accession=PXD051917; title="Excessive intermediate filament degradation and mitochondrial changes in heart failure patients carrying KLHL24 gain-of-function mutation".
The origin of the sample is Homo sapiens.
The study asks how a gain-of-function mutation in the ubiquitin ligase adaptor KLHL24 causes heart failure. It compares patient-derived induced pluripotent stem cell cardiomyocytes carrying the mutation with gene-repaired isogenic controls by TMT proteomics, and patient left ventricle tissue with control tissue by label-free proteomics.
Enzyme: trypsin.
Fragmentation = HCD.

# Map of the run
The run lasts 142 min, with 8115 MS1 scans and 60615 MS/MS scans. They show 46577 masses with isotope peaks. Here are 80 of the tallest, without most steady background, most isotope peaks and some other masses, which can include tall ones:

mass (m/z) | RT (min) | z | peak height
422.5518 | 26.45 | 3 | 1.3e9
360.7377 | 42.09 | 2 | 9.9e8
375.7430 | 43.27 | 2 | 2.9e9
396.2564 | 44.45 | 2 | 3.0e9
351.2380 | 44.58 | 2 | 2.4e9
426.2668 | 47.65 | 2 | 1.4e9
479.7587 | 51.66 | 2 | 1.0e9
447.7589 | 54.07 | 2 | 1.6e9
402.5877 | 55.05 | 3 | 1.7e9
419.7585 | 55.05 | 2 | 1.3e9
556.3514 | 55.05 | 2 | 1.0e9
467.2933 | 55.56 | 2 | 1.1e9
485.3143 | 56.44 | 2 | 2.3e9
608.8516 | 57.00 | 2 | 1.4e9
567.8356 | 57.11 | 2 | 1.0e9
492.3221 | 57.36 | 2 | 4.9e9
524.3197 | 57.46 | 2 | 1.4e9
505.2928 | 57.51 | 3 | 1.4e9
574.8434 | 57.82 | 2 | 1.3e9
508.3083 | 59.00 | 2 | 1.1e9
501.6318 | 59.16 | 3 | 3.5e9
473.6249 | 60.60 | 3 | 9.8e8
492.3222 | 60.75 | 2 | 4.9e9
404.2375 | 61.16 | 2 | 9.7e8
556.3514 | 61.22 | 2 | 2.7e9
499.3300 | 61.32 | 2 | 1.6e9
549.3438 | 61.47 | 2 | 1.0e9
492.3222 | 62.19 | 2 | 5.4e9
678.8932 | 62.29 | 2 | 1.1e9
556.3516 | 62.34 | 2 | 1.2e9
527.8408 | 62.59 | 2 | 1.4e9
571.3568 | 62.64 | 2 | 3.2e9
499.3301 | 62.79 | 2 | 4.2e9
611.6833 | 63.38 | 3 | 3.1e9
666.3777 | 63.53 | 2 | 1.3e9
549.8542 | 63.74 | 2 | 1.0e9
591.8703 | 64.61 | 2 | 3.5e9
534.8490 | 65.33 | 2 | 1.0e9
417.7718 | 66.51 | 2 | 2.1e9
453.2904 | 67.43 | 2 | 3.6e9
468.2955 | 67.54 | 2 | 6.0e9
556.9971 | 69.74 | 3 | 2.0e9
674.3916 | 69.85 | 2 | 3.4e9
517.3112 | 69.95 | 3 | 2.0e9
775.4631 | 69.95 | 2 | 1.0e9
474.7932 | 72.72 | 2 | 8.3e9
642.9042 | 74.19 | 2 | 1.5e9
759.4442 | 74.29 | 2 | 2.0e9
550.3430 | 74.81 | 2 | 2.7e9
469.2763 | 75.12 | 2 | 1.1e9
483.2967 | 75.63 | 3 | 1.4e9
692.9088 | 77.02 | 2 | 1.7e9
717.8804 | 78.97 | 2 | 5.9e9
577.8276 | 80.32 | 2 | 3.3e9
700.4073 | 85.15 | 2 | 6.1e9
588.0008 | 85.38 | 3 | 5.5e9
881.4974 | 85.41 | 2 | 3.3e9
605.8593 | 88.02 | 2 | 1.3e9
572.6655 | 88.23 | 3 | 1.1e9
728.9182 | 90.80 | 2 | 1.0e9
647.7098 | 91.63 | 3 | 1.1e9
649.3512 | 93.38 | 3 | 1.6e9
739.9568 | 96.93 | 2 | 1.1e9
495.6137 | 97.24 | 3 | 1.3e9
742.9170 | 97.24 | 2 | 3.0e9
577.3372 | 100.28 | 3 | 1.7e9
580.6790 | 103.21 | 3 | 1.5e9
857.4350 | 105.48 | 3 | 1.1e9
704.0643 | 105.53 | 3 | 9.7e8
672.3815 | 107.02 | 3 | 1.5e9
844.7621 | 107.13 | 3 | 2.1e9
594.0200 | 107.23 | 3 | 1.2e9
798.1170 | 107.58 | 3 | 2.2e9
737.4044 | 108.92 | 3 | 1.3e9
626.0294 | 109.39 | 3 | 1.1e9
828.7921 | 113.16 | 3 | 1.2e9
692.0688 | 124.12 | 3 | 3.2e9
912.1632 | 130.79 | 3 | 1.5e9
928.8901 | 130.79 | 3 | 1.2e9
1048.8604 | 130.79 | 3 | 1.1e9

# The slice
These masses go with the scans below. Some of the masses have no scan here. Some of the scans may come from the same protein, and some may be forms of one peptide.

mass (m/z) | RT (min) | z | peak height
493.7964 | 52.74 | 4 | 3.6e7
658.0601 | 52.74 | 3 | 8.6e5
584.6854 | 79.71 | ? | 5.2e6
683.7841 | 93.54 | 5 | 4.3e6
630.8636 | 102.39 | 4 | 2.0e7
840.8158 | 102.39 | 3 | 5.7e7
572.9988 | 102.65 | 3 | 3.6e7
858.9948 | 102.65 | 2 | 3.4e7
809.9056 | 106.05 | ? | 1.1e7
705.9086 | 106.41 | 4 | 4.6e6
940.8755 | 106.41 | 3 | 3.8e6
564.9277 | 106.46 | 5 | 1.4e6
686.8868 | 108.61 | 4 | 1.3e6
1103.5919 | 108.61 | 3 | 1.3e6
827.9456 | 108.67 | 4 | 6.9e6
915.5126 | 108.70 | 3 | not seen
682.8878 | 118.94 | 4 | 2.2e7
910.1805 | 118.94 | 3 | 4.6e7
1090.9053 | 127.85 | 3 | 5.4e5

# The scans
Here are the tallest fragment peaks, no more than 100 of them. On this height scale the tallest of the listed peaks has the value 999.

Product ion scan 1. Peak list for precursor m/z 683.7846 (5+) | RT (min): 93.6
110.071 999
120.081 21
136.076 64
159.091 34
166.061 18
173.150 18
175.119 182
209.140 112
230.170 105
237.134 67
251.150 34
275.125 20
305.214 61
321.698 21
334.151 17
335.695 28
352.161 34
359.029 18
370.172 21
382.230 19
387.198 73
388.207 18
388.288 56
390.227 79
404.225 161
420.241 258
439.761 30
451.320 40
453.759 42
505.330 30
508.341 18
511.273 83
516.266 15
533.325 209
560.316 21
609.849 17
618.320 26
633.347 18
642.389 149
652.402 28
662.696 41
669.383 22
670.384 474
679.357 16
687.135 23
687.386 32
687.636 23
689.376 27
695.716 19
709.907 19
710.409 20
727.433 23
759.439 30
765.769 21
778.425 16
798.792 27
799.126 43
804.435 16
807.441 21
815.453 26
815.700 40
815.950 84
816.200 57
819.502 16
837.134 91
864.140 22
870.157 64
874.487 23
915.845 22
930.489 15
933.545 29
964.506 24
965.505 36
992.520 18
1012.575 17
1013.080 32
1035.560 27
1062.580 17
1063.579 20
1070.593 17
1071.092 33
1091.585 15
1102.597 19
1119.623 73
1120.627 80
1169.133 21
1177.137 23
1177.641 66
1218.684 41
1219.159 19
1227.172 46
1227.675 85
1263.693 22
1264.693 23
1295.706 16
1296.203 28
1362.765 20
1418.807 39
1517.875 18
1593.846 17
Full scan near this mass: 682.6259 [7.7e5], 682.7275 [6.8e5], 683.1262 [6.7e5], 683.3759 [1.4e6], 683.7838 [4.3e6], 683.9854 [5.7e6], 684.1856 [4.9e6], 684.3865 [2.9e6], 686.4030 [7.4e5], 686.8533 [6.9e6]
Candidate: [TMTpro]-DLHHVDVDK[TMTpro]TEVSLVWNK[TMTpro]PDR
Confidence in the match: 0.99
From: Titin (TTN, Q8WZ42)
Assigned peaks: 110.07 = immonium H, 159.09 = immonium W, 175.12 = y1, 209.14 = HV-28 internal, 237.13 = HV internal, 251.15 = LH internal, 275.13 = HH internal, 305.21 = tag ion, 335.70 = b3^2+, 352.16 = HVD internal, 370.17 = y3-17, 387.20 = y3, 388.21 = LHH internal, 404.23 = b4^2+, 420.24 = b1, 453.76 = b5^2+, 505.33 = a2, 511.27 = b6^2+, 533.33 = b2, 560.32 = y6^2+, 609.85 = y7^2+, 618.32 = b8^2+, 633.35 = b11^3+, 642.39 = a3, 670.38 = b3, 709.91 = y9^2+, 710.41 = y9^2+ M+1, 727.43 = y13^3+, 759.44 = y10^2+, 765.77 = y14^3+, 778.43 = DK[TMTpro]TE internal, 798.79 = y15^3+, 799.13 = y15^3+ M+1, 807.44 = b4, 815.45 = y11-17^2+, 819.50 = y4, 837.13 = y16^3+, 870.16 = y17^3+, 874.49 = y12^2+, 915.85 = y18^3+, 933.55 = y5, 1102.60 = b7-18, 1119.62 = y6, 1120.63 = y6 M+1, 1218.68 = y7, 1418.81 = y9, 1517.88 = y10

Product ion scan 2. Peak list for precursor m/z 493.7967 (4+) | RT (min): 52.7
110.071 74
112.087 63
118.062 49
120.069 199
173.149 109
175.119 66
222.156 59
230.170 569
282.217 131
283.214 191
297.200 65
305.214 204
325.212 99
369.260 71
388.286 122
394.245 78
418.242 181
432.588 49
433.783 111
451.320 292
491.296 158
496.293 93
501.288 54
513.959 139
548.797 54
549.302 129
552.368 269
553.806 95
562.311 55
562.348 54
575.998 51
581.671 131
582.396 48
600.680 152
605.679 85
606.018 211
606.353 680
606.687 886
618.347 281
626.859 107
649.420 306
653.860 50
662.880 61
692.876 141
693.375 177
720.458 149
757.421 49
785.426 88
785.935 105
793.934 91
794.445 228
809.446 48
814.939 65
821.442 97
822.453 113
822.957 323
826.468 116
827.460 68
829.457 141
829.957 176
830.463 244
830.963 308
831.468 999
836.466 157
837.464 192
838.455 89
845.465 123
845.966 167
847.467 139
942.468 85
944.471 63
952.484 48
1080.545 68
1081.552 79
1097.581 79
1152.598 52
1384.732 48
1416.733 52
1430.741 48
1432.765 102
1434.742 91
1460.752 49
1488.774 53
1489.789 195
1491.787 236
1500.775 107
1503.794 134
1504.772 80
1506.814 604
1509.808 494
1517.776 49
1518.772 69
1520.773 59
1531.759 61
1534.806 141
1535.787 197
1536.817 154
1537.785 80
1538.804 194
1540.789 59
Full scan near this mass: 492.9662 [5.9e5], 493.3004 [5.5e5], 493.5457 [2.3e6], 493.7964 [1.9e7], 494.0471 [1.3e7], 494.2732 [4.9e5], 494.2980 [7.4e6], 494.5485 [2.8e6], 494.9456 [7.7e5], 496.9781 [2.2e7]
Candidate: [TMTpro]-K[TMTpro]EDRDAPTK[TMTpro]
Confidence in the match: 0.90
From: Titin (TTN, Q8WZ42)
Assigned peaks: 112.09 = immonium R-17, 305.21 = tag ion, 325.21 = y3^2+, 369.26 = b1^2+, 418.24 = y5^2+, 433.78 = b2^2+, 451.32 = y1, 491.30 = b3^2+, 496.29 = y6^2+, 552.37 = y2, 553.81 = y7^2+, 618.35 = b5-17^2+, 626.86 = b5^2+, 649.42 = y3, 653.86 = b6-17^2+, 720.46 = y4

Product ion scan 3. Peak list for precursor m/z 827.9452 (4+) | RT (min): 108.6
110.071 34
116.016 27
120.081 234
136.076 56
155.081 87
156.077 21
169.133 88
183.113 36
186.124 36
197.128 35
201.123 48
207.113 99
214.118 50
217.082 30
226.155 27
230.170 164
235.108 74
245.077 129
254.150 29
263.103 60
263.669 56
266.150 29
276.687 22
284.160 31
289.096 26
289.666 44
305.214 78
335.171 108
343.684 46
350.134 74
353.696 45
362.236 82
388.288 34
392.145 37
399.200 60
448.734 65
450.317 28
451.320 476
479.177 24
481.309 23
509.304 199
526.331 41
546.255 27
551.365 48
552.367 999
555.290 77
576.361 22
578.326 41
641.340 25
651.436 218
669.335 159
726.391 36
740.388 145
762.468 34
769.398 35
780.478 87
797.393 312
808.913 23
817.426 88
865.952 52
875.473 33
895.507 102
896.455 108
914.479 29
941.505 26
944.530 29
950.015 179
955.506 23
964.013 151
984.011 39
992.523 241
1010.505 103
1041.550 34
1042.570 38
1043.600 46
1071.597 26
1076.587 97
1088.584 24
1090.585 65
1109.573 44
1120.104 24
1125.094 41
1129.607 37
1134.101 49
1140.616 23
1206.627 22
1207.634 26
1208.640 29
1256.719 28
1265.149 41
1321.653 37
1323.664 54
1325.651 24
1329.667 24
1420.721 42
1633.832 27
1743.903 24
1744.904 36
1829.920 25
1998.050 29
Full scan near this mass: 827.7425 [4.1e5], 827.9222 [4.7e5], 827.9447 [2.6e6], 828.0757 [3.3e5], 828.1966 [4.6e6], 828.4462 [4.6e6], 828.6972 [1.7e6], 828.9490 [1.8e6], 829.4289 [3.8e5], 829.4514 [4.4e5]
Candidate: [TMTpro]-GFC[Carbamidomethyl]QVNVVDRPGPPVGPVSFDEVTK[TMTpro]
Confidence in the match: 0.99
From: Titin (TTN, Q8WZ42)
Assigned peaks: 120.08 = immonium F, 155.08 = PG internal, 169.13 = PV-28 internal, 183.11 = VT-18 internal, 186.12 = VN-28 internal, 197.13 = PV internal, 201.12 = VT internal, 207.11 = SF-28 internal, 214.12 = VN internal, 217.08 = DE-28 internal, 235.11 = SF internal, 245.08 = DE internal, 254.15 = PVG internal, 263.10 = FD internal, 266.15 = PVS-18 internal, 276.69 = y2^2+, 284.16 = PVS internal, 289.10 = C[Carbamidomethyl]Q internal, 305.21 = tag ion, 350.13 = SFD internal, 362.24 = b1, 392.15 = FDE internal, 451.32 = y1, 479.18 = SFDE internal, 481.31 = a2, 509.30 = b2, 546.26 = PVSFD internal, 552.37 = y2, 641.34 = a3, 651.44 = y3, 669.34 = b3, 740.39 = b10^2+, 762.47 = y4-18, 769.40 = a4, 780.48 = y4, 797.39 = b4, 808.91 = b12-17^2+, 817.43 = b12^2+, 865.95 = b13^2+, 895.51 = y5, 896.46 = b5, 914.48 = b14^2+, 955.51 = b15-17^2+, 964.01 = b15^2+, 984.01 = b16-17^2+, 992.52 = b16^2+, 1010.51 = b6, 1042.57 = y6, 1090.59 = b18^2+, 1109.57 = b7, 1125.09 = b19-18^2+, 1129.61 = y7, 1134.10 = b19^2+, 1207.63 = b20^2+, 1208.64 = b8, 1265.15 = b21^2+, 1323.66 = b9, 1329.67 = b22^2+, 1420.72 = b24-18^2+, 1633.83 = b12

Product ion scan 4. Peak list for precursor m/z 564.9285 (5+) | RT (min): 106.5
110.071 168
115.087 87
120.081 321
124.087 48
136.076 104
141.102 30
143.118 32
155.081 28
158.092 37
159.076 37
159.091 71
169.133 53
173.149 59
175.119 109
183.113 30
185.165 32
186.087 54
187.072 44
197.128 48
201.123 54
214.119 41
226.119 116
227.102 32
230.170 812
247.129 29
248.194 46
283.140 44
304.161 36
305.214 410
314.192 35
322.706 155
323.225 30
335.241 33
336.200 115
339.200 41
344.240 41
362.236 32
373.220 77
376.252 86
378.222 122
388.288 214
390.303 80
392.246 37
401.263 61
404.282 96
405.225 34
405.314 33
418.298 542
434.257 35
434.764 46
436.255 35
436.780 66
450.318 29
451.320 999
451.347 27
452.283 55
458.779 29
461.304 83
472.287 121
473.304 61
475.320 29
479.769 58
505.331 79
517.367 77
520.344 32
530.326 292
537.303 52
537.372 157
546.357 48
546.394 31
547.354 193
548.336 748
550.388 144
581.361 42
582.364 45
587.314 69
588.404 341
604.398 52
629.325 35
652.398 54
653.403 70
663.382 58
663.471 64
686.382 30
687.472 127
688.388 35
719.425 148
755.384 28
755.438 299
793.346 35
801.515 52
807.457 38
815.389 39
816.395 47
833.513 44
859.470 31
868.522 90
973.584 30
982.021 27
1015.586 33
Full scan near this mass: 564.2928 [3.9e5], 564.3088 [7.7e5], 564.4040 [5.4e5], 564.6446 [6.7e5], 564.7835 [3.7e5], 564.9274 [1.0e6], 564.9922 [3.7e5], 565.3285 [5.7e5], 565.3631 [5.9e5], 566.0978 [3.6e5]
Candidate: [TMTpro]-VLAVNAAGESDPAHVPEPVLVK[TMTpro]
Confidence in the match: 0.90
From: Titin (TTN, Q8WZ42)
Assigned peaks: 110.07 = immonium H, 305.21 = tag ion, 404.28 = b1, 405.23 = PAHV internal, 451.32 = y1, 517.37 = b2, 550.39 = y2, 588.40 = b3, 663.47 = y3, 687.47 = b4, 801.52 = b5, 859.47 = b15-18^2+
Likely interfering peptide: [TMTpro]-SLVDLTAVDVPTR/3 at m/z 564.00, with 175.12 = y1, 373.22 = y3, 472.29 = y4, 505.33 = b2, 587.31 = y5, 604.40 = b3, 686.38 = y6, 719.43 = b4

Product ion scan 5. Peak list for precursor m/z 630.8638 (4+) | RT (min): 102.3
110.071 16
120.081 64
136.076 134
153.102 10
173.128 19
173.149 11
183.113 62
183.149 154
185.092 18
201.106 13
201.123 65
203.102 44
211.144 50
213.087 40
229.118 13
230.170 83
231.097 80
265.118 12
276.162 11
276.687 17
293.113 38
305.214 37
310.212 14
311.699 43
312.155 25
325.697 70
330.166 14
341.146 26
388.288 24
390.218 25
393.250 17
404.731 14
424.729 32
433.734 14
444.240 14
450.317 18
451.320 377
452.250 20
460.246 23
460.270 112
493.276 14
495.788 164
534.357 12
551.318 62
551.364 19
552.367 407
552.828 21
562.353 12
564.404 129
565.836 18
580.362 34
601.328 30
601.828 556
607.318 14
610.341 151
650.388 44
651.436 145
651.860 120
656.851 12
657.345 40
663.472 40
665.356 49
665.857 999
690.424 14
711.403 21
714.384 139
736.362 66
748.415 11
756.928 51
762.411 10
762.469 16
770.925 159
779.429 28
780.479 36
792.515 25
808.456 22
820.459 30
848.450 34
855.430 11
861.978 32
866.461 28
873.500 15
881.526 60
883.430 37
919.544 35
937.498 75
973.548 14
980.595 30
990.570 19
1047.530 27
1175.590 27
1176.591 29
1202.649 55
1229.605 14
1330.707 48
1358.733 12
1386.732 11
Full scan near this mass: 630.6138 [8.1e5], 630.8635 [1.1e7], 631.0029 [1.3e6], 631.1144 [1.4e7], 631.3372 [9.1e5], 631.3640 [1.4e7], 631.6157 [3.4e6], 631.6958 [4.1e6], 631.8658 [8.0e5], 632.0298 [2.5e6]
Candidate: [TMTpro]-FRVPDAPDQPIVTEVTK[TMTpro]
Confidence in the match: 0.99
From: Titin (TTN, Q8WZ42)
Assigned peaks: 120.08 = immonium F, 173.13 = VT-28 internal, 183.11 = VT-18 internal, 183.15 = PI-28 internal, 185.09 = PD-28 internal, 201.12 = VT internal, 203.10 = TE-28 internal, 211.14 = PI internal, 213.09 = PD internal, 229.12 = EV internal, 231.10 = TE internal, 276.69 = y2^2+, 305.21 = tag ion, 310.21 = PIV internal, 312.16 = VPD internal, 330.17 = VTE internal, 341.15 = PDQ internal, 451.32 = y1, 460.27 = b5^2+, 495.79 = b6^2+, 534.36 = y2-18, 552.37 = y2, 601.83 = b8^2+, 651.44 = y3, 656.85 = b9-18^2+, 657.35 = b9-17^2+, 665.86 = b9^2+, 690.42 = b3-17, 714.38 = b10^2+, 756.93 = y11-18^2+, 762.41 = b11-17^2+, 762.47 = y4-18, 770.93 = b11^2+, 780.48 = y4, 820.46 = b12^2+, 861.98 = b13-18^2+, 881.53 = y5, 973.55 = b6-17, 980.60 = y6, 990.57 = b6, 1202.65 = b8, 1330.71 = b9
Likely interfering peptide: [TMTpro]-M[Oxidation]VVESAYEVIK[TMTpro]/3 at m/z 631.36, with 551.32 = b2, 564.40 = y2, 650.39 = b3, 663.47 = y3, 779.43 = b4, 792.52 = y4, 866.46 = b5, 937.50 = b6, 1229.61 = b8

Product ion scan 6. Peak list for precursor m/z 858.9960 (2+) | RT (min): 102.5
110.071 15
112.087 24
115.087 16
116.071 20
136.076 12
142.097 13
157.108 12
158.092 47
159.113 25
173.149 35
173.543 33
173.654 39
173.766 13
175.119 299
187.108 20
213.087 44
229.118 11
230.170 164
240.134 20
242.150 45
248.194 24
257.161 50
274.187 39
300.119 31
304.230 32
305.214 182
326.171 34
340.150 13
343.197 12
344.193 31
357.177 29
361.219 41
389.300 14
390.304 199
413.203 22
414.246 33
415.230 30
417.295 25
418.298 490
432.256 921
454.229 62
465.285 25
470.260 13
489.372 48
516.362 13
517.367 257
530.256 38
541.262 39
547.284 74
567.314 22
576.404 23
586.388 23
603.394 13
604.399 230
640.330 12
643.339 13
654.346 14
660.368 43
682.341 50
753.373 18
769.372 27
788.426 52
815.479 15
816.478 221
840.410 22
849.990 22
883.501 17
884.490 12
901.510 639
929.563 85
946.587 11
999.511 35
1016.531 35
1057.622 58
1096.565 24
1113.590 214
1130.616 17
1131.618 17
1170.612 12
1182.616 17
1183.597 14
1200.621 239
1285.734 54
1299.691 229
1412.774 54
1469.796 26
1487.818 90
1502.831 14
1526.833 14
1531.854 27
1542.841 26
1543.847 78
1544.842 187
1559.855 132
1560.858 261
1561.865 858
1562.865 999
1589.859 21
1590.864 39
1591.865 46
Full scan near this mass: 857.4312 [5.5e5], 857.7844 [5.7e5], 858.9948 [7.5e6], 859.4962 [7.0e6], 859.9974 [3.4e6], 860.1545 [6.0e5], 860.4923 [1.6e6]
Candidate: [TMTpro]-LVSPDLQLDASVR
Confidence in the match: 0.99
From: Titin (TTN, Q8WZ42)
Assigned peaks: 112.09 = immonium R-17, 157.11 = y1-18, 158.09 = y1-17, 159.11 = VS-28 internal, 175.12 = y1, 187.11 = VS internal, 213.09 = PD internal, 229.12 = DL internal, 242.15 = LQ internal, 257.16 = y2-17, 274.19 = y2, 300.12 = SPD internal, 305.21 = tag ion, 326.17 = PDL internal, 344.19 = y3-17, 357.18 = DLQ internal, 361.22 = y3, 390.30 = a1, 413.20 = SPDL internal, 414.25 = y4-18, 415.23 = y4-17, 418.30 = b1, 432.26 = y4, 454.23 = PDLQ internal, 470.26 = DLQL internal, 489.37 = a2, 517.37 = b2, 530.26 = y5-17, 547.28 = y5, 567.31 = PDLQL internal, 576.40 = a3, 586.39 = b3-18, 604.40 = b3, 643.34 = y6-17, 660.37 = y6, 682.34 = PDLQLD internal, 788.43 = y7, 816.48 = b5, 849.99 = precursor-18^2+, 883.50 = y8-18, 884.49 = y8-17, 901.51 = y8, 929.56 = b6, 999.51 = y9-17, 1016.53 = y9, 1057.62 = b7, 1096.57 = y10-17, 1113.59 = y10, 1182.62 = y11-18, 1183.60 = y11-17, 1200.62 = y11, 1285.73 = b9, 1299.69 = y12

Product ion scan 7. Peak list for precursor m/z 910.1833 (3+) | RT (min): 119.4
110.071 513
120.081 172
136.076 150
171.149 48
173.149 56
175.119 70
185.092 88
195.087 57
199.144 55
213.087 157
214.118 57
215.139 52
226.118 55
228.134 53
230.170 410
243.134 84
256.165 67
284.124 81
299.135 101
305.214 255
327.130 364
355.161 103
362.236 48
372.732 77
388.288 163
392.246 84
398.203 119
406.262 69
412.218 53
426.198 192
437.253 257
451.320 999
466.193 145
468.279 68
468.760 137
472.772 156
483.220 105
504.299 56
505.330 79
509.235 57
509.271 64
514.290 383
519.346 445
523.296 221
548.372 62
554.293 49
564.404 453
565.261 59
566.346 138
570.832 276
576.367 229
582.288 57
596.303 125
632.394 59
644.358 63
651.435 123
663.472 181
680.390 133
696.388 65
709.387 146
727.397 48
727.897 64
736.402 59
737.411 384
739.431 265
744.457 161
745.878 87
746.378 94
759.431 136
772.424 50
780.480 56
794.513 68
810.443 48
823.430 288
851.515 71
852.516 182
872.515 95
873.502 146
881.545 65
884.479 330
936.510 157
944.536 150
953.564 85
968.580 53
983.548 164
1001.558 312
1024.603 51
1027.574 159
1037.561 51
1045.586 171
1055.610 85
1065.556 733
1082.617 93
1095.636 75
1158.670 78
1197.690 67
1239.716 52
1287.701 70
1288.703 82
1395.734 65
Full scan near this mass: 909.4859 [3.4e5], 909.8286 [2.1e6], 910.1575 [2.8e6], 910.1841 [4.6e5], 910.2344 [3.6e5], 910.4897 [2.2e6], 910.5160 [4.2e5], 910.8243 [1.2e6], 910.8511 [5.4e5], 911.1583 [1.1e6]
Candidate: [TMTpro]-TLPQEATIETTAISSSMVIK[TMTpro]
Confidence in the match: 0.99
From: Titin (TTN, Q8WZ42)
Assigned peaks: 305.21 = tag ion, 355.16 = PQE internal, 406.26 = b1, 426.20 = PQEA internal, 451.32 = y1, 519.35 = b2, 564.40 = y2, 663.47 = y3, 744.46 = b4, 794.51 = y4, 873.50 = b5, 881.55 = y5, 944.54 = b6, 968.58 = y6, 1027.57 = b7-18, 1045.59 = b7, 1055.61 = y7, 1158.67 = b8, 1287.70 = b9, 1288.70 = b9 M+1
Likely interfering peptide: [TMTpro]-GM[Oxidation]SLNLEPDNVGVVVFGNDK[TMTpro]/3 at m/z 910.15, with 509.27 = b2, 566.35 = y2, 596.30 = b3, 680.39 = y3, 709.39 = b4, 737.41 = y4, 823.43 = b5, 884.48 = y5, 936.51 = b6, 983.55 = y6, 1065.56 = b7, 1082.62 = y7

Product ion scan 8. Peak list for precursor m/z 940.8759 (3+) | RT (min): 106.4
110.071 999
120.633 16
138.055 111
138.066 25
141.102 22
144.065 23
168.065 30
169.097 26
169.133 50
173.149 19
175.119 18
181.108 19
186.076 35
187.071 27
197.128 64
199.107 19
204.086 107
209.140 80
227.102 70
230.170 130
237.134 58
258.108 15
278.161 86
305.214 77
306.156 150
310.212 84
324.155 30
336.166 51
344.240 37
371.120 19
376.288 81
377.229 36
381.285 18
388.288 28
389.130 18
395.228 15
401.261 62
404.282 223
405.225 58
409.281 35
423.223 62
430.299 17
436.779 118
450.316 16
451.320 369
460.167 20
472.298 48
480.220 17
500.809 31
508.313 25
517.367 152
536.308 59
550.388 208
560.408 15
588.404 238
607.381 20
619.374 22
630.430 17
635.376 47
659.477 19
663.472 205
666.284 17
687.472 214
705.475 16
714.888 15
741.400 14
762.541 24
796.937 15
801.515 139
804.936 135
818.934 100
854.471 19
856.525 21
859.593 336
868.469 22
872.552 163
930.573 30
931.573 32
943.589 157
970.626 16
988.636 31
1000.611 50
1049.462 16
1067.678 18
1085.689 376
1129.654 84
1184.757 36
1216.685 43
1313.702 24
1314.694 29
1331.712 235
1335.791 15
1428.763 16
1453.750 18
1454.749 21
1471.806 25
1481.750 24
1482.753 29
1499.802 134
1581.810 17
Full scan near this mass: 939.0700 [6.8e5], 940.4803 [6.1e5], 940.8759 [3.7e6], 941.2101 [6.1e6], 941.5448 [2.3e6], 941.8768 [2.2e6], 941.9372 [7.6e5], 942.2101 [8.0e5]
The same neutral mass as scan 4, in a different charge state and at about the same time. Shared peaks include scan 4's b1, b2, b3, b4, b5, y1, y2 and y3.
Candidate: [TMTpro]-VLAVNAAGESDPAHVPEPVLVK[TMTpro]
Confidence in the match: 0.99
From: Titin (TTN, Q8WZ42)
Assigned peaks: 110.07 = immonium H, 141.10 = PA-28 internal, 169.10 = PA internal, 169.13 = VP-28 internal, 187.07 = GE internal, 197.13 = VP internal, 199.11 = PE-28 internal, 209.14 = HV-28 internal, 227.10 = PE internal, 237.13 = HV internal, 258.11 = AGE internal, 305.21 = tag ion, 306.16 = PAH internal, 310.21 = PVL internal, 324.16 = PEP internal, 376.29 = a1, 389.13 = GESD internal, 404.28 = b1, 405.23 = PAHV internal, 409.28 = PVLV internal, 423.22 = VPEP internal, 430.30 = y5^2+, 451.32 = y1, 517.37 = b2, 536.31 = PEPVL internal, 550.39 = y2, 560.41 = a3, 588.40 = b3, 635.38 = PEPVLV internal, 659.48 = a4, 663.47 = y3, 687.47 = b4, 762.54 = y4, 801.52 = b5, 818.93 = b14^2+, 859.59 = y5, 868.47 = b15^2+, 872.55 = b6, 943.59 = b7, 970.63 = y6-18, 988.64 = y6, 1000.61 = b8, 1067.68 = y7-18, 1085.69 = y7, 1129.65 = b9, 1184.76 = y8, 1216.69 = b10, 1313.70 = b11-18, 1314.69 = b11-17, 1331.71 = b11, 1428.76 = b12, 1471.81 = a13, 1499.80 = b13

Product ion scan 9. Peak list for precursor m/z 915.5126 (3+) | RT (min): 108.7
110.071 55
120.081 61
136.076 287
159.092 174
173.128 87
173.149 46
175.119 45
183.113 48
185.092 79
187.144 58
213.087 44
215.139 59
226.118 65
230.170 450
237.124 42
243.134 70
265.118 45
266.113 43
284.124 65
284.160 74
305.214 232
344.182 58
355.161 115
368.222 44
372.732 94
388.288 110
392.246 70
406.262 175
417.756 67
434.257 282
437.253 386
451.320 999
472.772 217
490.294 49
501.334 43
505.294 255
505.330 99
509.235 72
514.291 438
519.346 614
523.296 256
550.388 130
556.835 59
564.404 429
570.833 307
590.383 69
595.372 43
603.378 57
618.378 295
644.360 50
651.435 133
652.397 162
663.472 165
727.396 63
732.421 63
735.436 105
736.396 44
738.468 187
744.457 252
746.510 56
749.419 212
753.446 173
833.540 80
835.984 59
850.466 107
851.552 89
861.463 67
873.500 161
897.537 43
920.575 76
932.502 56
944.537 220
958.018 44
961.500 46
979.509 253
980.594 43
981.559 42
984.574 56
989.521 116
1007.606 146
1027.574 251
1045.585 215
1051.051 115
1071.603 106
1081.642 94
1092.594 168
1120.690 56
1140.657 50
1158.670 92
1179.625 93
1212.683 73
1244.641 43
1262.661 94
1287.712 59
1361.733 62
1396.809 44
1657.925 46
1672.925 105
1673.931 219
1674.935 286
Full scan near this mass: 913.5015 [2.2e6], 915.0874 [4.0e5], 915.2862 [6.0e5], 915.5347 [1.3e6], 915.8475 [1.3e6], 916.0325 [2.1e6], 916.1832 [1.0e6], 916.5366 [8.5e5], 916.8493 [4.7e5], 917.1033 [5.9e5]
Against scan 7, the neutral mass is about 15.99 Da heavier. Recurring here: scan 7's b5, b6, b7, b8, b9, y1, y2 and y3. Moved by the same mass: that scan's y5 to 897.54, y6 to 984.57, y7 to 1071.60.
Candidate: [TMTpro]-TLPQEATIETTAISSSM[Oxidation]VIK[TMTpro]
Confidence in the match: 0.99
From: Titin (TTN, Q8WZ42)
Assigned peaks: 305.21 = tag ion, 344.18 = TIE internal, 355.16 = PQE internal, 406.26 = b1, 451.32 = y1, 501.33 = b2-18, 519.35 = b2, 564.40 = y2, 663.47 = y3, 744.46 = b4, 746.51 = y4-64, 833.54 = y5-64, 873.50 = b5, 897.54 = y5, 920.58 = y6-64, 944.54 = b6, 984.57 = y6, 1007.61 = y7-64, 1027.57 = b7-18, 1045.59 = b7, 1071.60 = y7, 1120.69 = y8-64, 1140.66 = b8-18, 1158.67 = b8, 1287.71 = b9, 1673.93 = b13, 1674.94 = b13 M+1
Likely interfering peptide: [TMTpro]-EALMTELSTVK[TMTpro]/2 at m/z 915.53, with 505.29 = b2, 550.39 = y2, 618.38 = b3, 651.44 = y3, 738.47 = y4, 749.42 = b4, 850.47 = b5, 851.55 = y5, 979.51 = b6, 980.59 = y6, 1081.64 = y7, 1092.59 = b7, 1179.63 = b8, 1212.68 = y8, 1396.81 = y10

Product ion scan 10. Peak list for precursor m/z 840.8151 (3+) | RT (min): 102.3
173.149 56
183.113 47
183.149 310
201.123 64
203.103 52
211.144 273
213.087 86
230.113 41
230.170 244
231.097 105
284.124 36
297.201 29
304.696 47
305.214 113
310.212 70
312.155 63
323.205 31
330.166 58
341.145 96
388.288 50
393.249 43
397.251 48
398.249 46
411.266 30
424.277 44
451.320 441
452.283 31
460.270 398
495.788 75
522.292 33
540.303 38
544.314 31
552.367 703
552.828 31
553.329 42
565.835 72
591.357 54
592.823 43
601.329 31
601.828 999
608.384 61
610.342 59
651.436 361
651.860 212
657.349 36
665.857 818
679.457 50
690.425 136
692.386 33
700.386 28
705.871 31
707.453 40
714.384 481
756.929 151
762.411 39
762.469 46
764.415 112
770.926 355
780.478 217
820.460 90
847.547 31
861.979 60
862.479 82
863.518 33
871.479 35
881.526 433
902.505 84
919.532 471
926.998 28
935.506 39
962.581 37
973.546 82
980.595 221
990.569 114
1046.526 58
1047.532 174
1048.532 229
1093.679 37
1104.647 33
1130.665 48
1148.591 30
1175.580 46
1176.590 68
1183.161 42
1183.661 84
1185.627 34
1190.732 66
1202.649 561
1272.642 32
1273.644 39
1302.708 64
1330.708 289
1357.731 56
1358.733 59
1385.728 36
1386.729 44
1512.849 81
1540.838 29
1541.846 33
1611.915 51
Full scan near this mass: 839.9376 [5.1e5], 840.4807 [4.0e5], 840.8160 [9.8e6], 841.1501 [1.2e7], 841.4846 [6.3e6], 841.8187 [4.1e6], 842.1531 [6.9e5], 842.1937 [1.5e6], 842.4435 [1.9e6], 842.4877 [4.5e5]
The same neutral mass as scan 5, in a different charge state and at about the same time. Shared peaks include that scan's b11^2+, b12^2+, y1, y2, y3, y4, y5 and y6.
Candidate: [TMTpro]-FRVPDAPDQPIVTEVTK[TMTpro]
Confidence in the match: 0.99
From: Titin (TTN, Q8WZ42)
Assigned peaks: 183.11 = VT-18 internal, 183.15 = PI-28 internal, 201.12 = VT internal, 203.10 = TE-28 internal, 211.14 = PI internal, 213.09 = PD internal, 231.10 = TE internal, 284.12 = PDA internal, 304.70 = b2^2+, 305.21 = tag ion, 310.21 = PIV internal, 312.16 = VPD internal, 330.17 = VTE internal, 341.15 = PDQ internal, 451.32 = y1, 452.28 = b1, 460.27 = b5^2+, 495.79 = b6^2+, 540.30 = PIVTE internal, 544.31 = b7^2+, 552.37 = y2, 591.36 = b2-17, 592.82 = b8-18^2+, 601.83 = b8^2+, 608.38 = b2, 651.44 = y3, 657.35 = b9-17^2+, 665.86 = b9^2+, 679.46 = a3, 690.43 = b3-17, 705.87 = b10-17^2+, 707.45 = b3, 714.38 = b10^2+, 756.93 = y11-18^2+, 762.41 = b11-17^2+, 762.47 = y4-18, 770.93 = b11^2+, 780.48 = y4, 820.46 = b12^2+, 861.98 = b13-18^2+, 862.48 = b13-18^2+ M+1, 863.52 = y5-18, 881.53 = y5, 902.51 = b5-17, 919.53 = b5, 927.00 = b14-17^2+, 935.51 = b14^2+, 962.58 = y6-18, 973.55 = b6-17, 980.60 = y6, 990.57 = b6, 1093.68 = y7, 1185.63 = b8-17, 1190.73 = y8, 1202.65 = b8, 1302.71 = a9, 1330.71 = b9, 1512.85 = y11-18, 1540.84 = b11, 1541.85 = b11 M+1

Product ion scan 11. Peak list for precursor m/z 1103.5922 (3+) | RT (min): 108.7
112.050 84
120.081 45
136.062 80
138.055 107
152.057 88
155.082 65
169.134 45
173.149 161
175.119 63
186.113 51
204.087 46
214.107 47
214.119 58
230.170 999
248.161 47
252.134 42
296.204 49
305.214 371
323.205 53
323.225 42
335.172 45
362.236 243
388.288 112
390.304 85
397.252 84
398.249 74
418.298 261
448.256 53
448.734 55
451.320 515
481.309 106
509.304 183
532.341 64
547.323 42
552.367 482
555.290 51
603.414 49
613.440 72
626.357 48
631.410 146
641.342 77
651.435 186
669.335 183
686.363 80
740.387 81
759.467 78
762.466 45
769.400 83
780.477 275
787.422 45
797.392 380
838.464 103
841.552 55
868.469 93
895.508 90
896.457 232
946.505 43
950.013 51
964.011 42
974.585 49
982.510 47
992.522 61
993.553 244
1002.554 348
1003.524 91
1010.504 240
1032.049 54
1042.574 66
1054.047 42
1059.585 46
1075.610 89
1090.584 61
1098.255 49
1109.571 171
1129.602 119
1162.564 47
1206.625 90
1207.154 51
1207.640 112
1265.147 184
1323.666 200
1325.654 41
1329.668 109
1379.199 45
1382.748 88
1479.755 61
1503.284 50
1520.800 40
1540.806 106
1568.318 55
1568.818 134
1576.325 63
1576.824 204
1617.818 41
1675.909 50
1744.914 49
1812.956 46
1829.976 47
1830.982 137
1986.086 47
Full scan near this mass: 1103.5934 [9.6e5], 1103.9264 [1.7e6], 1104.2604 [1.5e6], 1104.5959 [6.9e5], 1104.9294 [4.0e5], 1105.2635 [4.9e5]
Same neutral mass as scan 3, in a different charge state and at about the same time. The peaks in common include scan 3's b22^2+, y1, y2, y3, y4, y5, y6 and y7.
Candidate: [TMTpro]-GFC[Carbamidomethyl]QVNVVDRPGPPVGPVSFDEVTK[TMTpro]
Confidence in the match: 0.99
From: Titin (TTN, Q8WZ42)
Assigned peaks: 120.08 = immonium F, 155.08 = PG internal, 214.12 = VN internal, 252.13 = PGP internal, 305.21 = tag ion, 362.24 = b1, 448.26 = y5^2+, 451.32 = y1, 481.31 = a2, 509.30 = b2, 547.32 = PPVGPV internal, 552.37 = y2, 641.34 = a3, 651.44 = y3, 669.34 = b3, 740.39 = b10^2+, 762.47 = y4-18, 769.40 = a4, 780.48 = y4, 797.39 = b4, 838.46 = y13^2+, 868.47 = a5, 895.51 = y5, 896.46 = b5, 964.01 = b15^2+, 982.51 = a6, 992.52 = b16^2+, 993.55 = y16^2+, 1010.50 = b6, 1032.05 = b17-18^2+, 1042.57 = y6, 1090.58 = b18^2+, 1109.57 = b7, 1129.60 = y7, 1207.15 = y20^2+, 1207.64 = b20^2+, 1265.15 = b21^2+, 1323.67 = b9, 1329.67 = b22^2+, 1379.20 = b23^2+, 1382.75 = y10, 1479.76 = b10, 1576.82 = b11, 1675.91 = y13, 1812.96 = y15-17, 1986.09 = y16

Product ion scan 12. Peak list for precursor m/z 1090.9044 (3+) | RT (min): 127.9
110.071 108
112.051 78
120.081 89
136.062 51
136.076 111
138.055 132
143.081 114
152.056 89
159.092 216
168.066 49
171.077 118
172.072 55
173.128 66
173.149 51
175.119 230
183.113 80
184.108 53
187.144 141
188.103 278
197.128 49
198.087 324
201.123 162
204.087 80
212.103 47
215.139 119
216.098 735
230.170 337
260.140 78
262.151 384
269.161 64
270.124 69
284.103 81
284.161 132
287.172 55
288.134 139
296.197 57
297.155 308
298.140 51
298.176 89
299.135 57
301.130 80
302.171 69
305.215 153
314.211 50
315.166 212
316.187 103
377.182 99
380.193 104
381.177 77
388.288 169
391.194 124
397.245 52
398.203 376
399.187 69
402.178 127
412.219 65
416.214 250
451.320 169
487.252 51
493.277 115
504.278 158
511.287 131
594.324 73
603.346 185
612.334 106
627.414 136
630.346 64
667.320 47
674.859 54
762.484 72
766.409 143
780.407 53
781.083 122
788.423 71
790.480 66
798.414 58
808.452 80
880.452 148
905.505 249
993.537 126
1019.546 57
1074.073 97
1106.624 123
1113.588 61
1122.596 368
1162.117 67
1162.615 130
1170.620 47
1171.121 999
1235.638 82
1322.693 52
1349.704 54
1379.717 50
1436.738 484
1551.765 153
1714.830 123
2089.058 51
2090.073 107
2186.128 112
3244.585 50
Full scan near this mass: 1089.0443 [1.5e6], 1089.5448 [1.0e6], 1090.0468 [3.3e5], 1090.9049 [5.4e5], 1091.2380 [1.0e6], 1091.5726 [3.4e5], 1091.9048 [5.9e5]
Candidate: NTVTLTWNPPK[TMTpro]YDGGSEIINYVLESR
Confidence in the match: 0.99
From: Titin (TTN, Q8WZ42)
Assigned peaks: 136.08 = immonium Y, 159.09 = immonium W, 173.13 = TV-28 internal, 175.12 = y1, 183.11 = TV-18 internal, 184.11 = NP-28 internal, 187.14 = TL-28 internal, 188.10 = a2, 197.13 = TL-18 internal, 198.09 = b2-18, 201.12 = TV internal, 212.10 = NP internal, 215.14 = TL internal, 216.10 = b2, 260.14 = TW-28 internal, 262.15 = y2, 270.12 = TW-18 internal, 284.16 = TVT-18 internal, 287.17 = a3, 288.13 = TW internal, 297.16 = b3-18, 298.14 = b3-17, 298.18 = TLT-18 internal, 301.13 = WN internal, 302.17 = TVT internal, 305.22 = tag ion, 315.17 = b3, 316.19 = TLT internal, 377.18 = NYV internal, 391.19 = y3, 398.20 = b4-18, 399.19 = b4-17, 402.18 = TWN internal, 416.21 = b4, 487.25 = y4-17, 504.28 = y4, 511.29 = b5-18, 603.35 = y5, 612.33 = b6-18, 627.41 = PPK[TMTpro] internal, 630.35 = b6, 766.41 = y6, 790.48 = PPK[TMTpro]Y internal, 798.41 = b7-18, 808.45 = PK[TMTpro]YD internal, 880.45 = y7, 905.51 = PPK[TMTpro]YD internal, 993.54 = y8, 1074.07 = y16^2+, 1106.62 = y9, 1113.59 = y17-18^2+, 1122.60 = y17^2+, 1162.12 = y18-18^2+, 1162.62 = y18-17^2+, 1171.12 = y18^2+, 1322.69 = y11, 1379.72 = y12, 1436.74 = y13, 1551.77 = y14, 1714.83 = y15

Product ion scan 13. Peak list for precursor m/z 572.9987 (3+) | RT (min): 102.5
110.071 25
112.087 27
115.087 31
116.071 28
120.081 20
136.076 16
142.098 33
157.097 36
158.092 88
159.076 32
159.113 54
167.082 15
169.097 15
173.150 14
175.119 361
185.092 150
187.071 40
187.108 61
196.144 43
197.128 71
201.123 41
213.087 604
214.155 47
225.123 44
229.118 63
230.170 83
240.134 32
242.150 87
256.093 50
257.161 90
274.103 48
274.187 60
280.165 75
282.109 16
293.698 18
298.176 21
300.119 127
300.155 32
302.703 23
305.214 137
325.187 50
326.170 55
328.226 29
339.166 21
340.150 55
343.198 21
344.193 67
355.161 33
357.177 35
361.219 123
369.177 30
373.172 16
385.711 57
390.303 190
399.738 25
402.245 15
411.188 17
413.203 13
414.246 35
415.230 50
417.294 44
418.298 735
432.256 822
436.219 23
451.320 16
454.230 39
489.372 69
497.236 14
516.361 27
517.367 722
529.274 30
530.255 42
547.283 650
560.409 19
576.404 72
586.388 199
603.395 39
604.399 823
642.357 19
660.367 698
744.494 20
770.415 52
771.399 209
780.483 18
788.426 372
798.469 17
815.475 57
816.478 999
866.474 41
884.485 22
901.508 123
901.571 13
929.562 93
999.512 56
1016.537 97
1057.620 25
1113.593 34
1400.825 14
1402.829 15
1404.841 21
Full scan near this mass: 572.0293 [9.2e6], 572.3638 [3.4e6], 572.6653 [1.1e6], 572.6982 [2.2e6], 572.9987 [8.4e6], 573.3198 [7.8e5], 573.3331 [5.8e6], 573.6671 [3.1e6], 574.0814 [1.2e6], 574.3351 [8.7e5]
The same neutral mass as scan 6, at another charge and at about the same time. Shared peaks include that scan's y3, y4, y5, y6, y7, y8, y9 and y10.
Candidate: [TMTpro]-LVSPDLQLDASVR
Confidence in the match: 0.99
From: Titin (TTN, Q8WZ42)
Assigned peaks: 112.09 = immonium R-17, 157.10 = SP-28 internal, 158.09 = y1-17, 159.08 = AS internal, 159.11 = VS-28 internal, 167.08 = SP-18 internal, 169.10 = VS-18 internal, 175.12 = y1, 185.09 = SP internal, 187.07 = DA internal, 187.11 = VS internal, 201.12 = DL-28 internal, 213.09 = PD internal, 214.16 = LQ-28 internal, 229.12 = DL internal, 242.15 = LQ internal, 256.09 = DAS-18 internal, 257.16 = y2-17, 274.10 = DAS internal, 274.19 = y2, 282.11 = SPD-18 internal, 300.12 = SPD internal, 300.16 = LDA internal, 305.21 = tag ion, 326.17 = PDL internal, 344.19 = y3-17, 357.18 = DLQ internal, 361.22 = y3, 373.17 = DASV internal, 385.71 = y7-18^2+, 390.30 = a1, 413.20 = SPDL internal, 414.25 = y4-18, 415.23 = y4-17, 418.30 = b1, 432.26 = y4, 454.23 = PDLQ internal, 489.37 = a2, 517.37 = b2, 529.27 = y5-18, 530.26 = y5-17, 547.28 = y5, 576.40 = a3, 586.39 = b3-18, 604.40 = b3, 642.36 = y6-18, 660.37 = y6, 770.42 = y7-18, 771.40 = y7-17, 788.43 = y7, 798.47 = b5-18, 816.48 = b5, 884.49 = y8-17, 901.51 = y8, 901.57 = a6, 929.56 = b6, 999.51 = y9-17, 1016.54 = y9, 1057.62 = b7, 1113.59 = y10

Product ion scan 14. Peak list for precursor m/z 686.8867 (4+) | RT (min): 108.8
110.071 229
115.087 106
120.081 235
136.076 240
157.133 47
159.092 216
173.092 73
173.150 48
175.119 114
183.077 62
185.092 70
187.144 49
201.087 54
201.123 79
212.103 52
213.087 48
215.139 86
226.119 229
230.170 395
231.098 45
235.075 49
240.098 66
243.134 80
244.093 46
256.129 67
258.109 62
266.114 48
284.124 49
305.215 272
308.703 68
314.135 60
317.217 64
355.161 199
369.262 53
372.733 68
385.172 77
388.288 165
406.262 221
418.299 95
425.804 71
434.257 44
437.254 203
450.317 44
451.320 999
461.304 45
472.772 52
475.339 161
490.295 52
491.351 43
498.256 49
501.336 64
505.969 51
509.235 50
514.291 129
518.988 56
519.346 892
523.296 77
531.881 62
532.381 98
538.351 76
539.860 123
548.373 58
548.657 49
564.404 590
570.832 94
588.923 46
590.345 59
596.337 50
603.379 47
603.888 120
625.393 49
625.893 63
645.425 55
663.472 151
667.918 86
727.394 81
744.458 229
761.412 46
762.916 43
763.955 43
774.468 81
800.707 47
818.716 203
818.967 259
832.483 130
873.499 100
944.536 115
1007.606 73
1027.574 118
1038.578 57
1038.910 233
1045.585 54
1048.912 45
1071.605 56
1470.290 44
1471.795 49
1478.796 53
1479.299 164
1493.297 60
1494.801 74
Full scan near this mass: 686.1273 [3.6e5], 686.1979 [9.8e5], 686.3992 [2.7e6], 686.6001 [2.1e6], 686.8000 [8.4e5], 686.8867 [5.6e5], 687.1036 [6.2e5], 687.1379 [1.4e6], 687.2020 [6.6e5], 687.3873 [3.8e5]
Same neutral mass as scan 9, in a different charge state and at about the same time. The peaks in common include that scan's b4, b5, b6, b7, y1, y2, y3 and y7.
Candidate: [TMTpro]-TLPQEATIETTAISSSM[Oxidation]VIK[TMTpro]
Confidence in the match: 0.99
From: Titin (TTN, Q8WZ42)
Assigned peaks: 305.22 = tag ion, 355.16 = PQE internal, 406.26 = b1, 451.32 = y1, 491.35 = a2, 501.34 = b2-18, 519.35 = b2, 564.40 = y2, 663.47 = y3, 744.46 = b4, 873.50 = b5, 944.54 = b6, 1007.61 = y7-64, 1027.57 = b7-18, 1045.59 = b7, 1071.61 = y7, 1471.80 = b11-18

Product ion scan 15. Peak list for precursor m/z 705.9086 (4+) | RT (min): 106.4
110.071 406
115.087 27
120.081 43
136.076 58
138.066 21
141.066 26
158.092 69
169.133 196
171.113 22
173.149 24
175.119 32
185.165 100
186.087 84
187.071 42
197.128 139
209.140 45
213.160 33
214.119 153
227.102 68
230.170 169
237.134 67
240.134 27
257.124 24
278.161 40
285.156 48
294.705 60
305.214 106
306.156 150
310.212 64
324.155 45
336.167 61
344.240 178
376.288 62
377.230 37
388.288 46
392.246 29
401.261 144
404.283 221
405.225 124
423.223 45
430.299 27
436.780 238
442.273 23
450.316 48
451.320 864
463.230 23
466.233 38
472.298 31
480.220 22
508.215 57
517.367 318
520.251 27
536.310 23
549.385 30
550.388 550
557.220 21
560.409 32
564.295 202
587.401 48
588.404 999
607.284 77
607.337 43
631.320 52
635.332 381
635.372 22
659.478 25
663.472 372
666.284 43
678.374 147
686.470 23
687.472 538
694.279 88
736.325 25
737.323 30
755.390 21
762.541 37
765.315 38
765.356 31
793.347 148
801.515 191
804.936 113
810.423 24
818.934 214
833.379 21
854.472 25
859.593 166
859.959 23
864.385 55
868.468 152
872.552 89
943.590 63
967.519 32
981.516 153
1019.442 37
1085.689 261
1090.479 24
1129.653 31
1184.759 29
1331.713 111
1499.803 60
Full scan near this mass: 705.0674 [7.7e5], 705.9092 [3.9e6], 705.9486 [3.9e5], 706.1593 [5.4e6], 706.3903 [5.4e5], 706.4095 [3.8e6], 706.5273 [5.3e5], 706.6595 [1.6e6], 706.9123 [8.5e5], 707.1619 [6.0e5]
Same neutral mass as scan 8, at another charge and at about the same time. The peaks in common include that scan's y1, y2, y3, y4, y5, y5^2+, y7 and y8.
Candidate: [TMTpro]-VLAVNAAGESDPAHVPEPVLVK[TMTpro]
Confidence in the match: 0.99
From: Titin (TTN, Q8WZ42)
Assigned peaks: 110.07 = immonium H, 158.09 = NA-28 internal, 169.13 = VP-28 internal, 171.11 = AV internal, 185.17 = VL-28 internal, 186.09 = NA internal, 187.07 = GE internal, 197.13 = VP internal, 209.14 = HV-28 internal, 213.16 = VL internal, 214.12 = VN internal, 227.10 = PE internal, 237.13 = HV internal, 257.12 = NAA internal, 285.16 = AVN internal, 305.21 = tag ion, 306.16 = PAH internal, 310.21 = PVL internal, 324.16 = PEP internal, 376.29 = a1, 404.28 = b1, 405.23 = PAHV internal, 423.22 = VPEP internal, 430.30 = y5^2+, 451.32 = y1, 463.23 = HVPE internal, 517.37 = b2, 536.31 = PEPVL internal, 550.39 = y2, 560.41 = a3, 588.40 = b3, 631.32 = PAHVPE internal, 635.37 = PEPVLV internal, 659.48 = a4, 663.47 = y3, 687.47 = b4, 762.54 = y4, 801.52 = b5, 810.42 = b14-17^2+, 818.93 = b14^2+, 859.59 = y5, 859.96 = b15-17^2+, 868.47 = b15^2+, 872.55 = b6, 943.59 = b7, 981.52 = b17^2+, 1085.69 = y7, 1129.65 = b9, 1184.76 = y8, 1331.71 = b11, 1499.80 = b13

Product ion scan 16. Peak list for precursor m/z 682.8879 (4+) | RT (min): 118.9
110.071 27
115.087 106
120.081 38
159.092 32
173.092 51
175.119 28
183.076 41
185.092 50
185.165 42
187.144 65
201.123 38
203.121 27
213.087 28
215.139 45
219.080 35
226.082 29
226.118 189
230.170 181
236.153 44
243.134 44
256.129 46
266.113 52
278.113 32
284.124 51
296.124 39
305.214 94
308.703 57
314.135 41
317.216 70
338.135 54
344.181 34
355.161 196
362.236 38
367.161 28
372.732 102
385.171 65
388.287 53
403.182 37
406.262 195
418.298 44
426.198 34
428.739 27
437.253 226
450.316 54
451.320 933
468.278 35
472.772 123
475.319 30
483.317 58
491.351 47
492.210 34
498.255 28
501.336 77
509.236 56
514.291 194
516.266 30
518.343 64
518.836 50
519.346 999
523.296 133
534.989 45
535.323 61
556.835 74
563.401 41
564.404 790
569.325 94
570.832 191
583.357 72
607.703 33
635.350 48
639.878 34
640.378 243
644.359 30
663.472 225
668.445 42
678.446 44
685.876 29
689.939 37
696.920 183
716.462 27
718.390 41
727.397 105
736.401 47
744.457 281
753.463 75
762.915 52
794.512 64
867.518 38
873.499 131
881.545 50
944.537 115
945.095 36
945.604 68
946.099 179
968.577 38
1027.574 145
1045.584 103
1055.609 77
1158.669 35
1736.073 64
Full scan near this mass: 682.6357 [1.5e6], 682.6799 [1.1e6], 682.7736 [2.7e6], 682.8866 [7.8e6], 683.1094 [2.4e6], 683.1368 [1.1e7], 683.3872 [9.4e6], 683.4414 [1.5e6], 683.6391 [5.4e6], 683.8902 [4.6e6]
The same neutral mass as scan 7, at another charge. The peaks in common include scan 7's b8, y1, y2, y3, y4, y5, y6 and y7.
Candidate: [TMTpro]-TLPQEATIETTAISSSMVIK[TMTpro]
Confidence in the match: 0.99
From: Titin (TTN, Q8WZ42)
Assigned peaks: 173.09 = AT internal, 187.14 = TI-28 internal, 201.12 = IS internal, 215.14 = TI internal, 219.08 = SM internal, 226.12 = PQ internal, 243.13 = IE internal, 305.21 = tag ion, 344.18 = TIE internal, 355.16 = PQE internal, 403.18 = ETTA internal, 406.26 = b1, 426.20 = PQEA internal, 451.32 = y1, 491.35 = a2, 501.34 = b2-18, 519.35 = b2, 564.40 = y2, 663.47 = y3, 716.46 = a4, 744.46 = b4, 794.51 = y4, 873.50 = b5, 881.55 = y5, 944.54 = b6, 968.58 = y6, 1027.57 = b7-18, 1045.58 = b7, 1055.61 = y7, 1158.67 = b8

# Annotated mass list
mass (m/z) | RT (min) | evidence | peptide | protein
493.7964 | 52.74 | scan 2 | [TMTpro]-K[TMTpro]EDRDAPTK[TMTpro] | TTN
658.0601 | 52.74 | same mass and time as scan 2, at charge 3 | [TMTpro]-K[TMTpro]EDRDAPTK[TMTpro] | TTN
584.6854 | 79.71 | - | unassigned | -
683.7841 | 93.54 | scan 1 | [TMTpro]-DLHHVDVDK[TMTpro]TEVSLVWNK[TMTpro]PDR | TTN
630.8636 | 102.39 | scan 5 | [TMTpro]-FRVPDAPDQPIVTEVTK[TMTpro] | TTN
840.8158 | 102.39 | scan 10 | [TMTpro]-FRVPDAPDQPIVTEVTK[TMTpro] | TTN
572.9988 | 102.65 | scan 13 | [TMTpro]-LVSPDLQLDASVR | TTN
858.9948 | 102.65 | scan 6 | [TMTpro]-LVSPDLQLDASVR | TTN
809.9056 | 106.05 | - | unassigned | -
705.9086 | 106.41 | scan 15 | [TMTpro]-VLAVNAAGESDPAHVPEPVLVK[TMTpro] | TTN
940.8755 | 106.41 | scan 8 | [TMTpro]-VLAVNAAGESDPAHVPEPVLVK[TMTpro] | TTN
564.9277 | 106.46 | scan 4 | [TMTpro]-VLAVNAAGESDPAHVPEPVLVK[TMTpro] | TTN
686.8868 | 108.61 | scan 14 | [TMTpro]-TLPQEATIETTAISSSM[Oxidation]VIK[TMTpro] | TTN
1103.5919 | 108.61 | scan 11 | [TMTpro]-GFC[Carbamidomethyl]QVNVVDRPGPPVGPVSFDEVTK[TMTpro] | TTN
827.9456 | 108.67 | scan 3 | [TMTpro]-GFC[Carbamidomethyl]QVNVVDRPGPPVGPVSFDEVTK[TMTpro] | TTN
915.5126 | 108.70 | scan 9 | [TMTpro]-TLPQEATIETTAISSSM[Oxidation]VIK[TMTpro] | TTN
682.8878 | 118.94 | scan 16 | [TMTpro]-TLPQEATIETTAISSSMVIK[TMTpro] | TTN
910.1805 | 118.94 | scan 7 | [TMTpro]-TLPQEATIETTAISSSMVIK[TMTpro] | TTN
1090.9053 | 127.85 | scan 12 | NTVTLTWNPPK[TMTpro]YDGGSEIINYVLESR | TTN

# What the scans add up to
- Scans 1, 2, 3, 4, 5, 6, 7, 8, 9, 10, 11, 12, 13, 14, 15 and 16: 8 peptides of Titin (TTN, Q8WZ42). These scans cover residues 17446-17458, 17491-17510, 17658-17683, 17829-17853, 17936-17952, 18116-18137, 18181-18189 and 18342-18362 of its 34350 residues.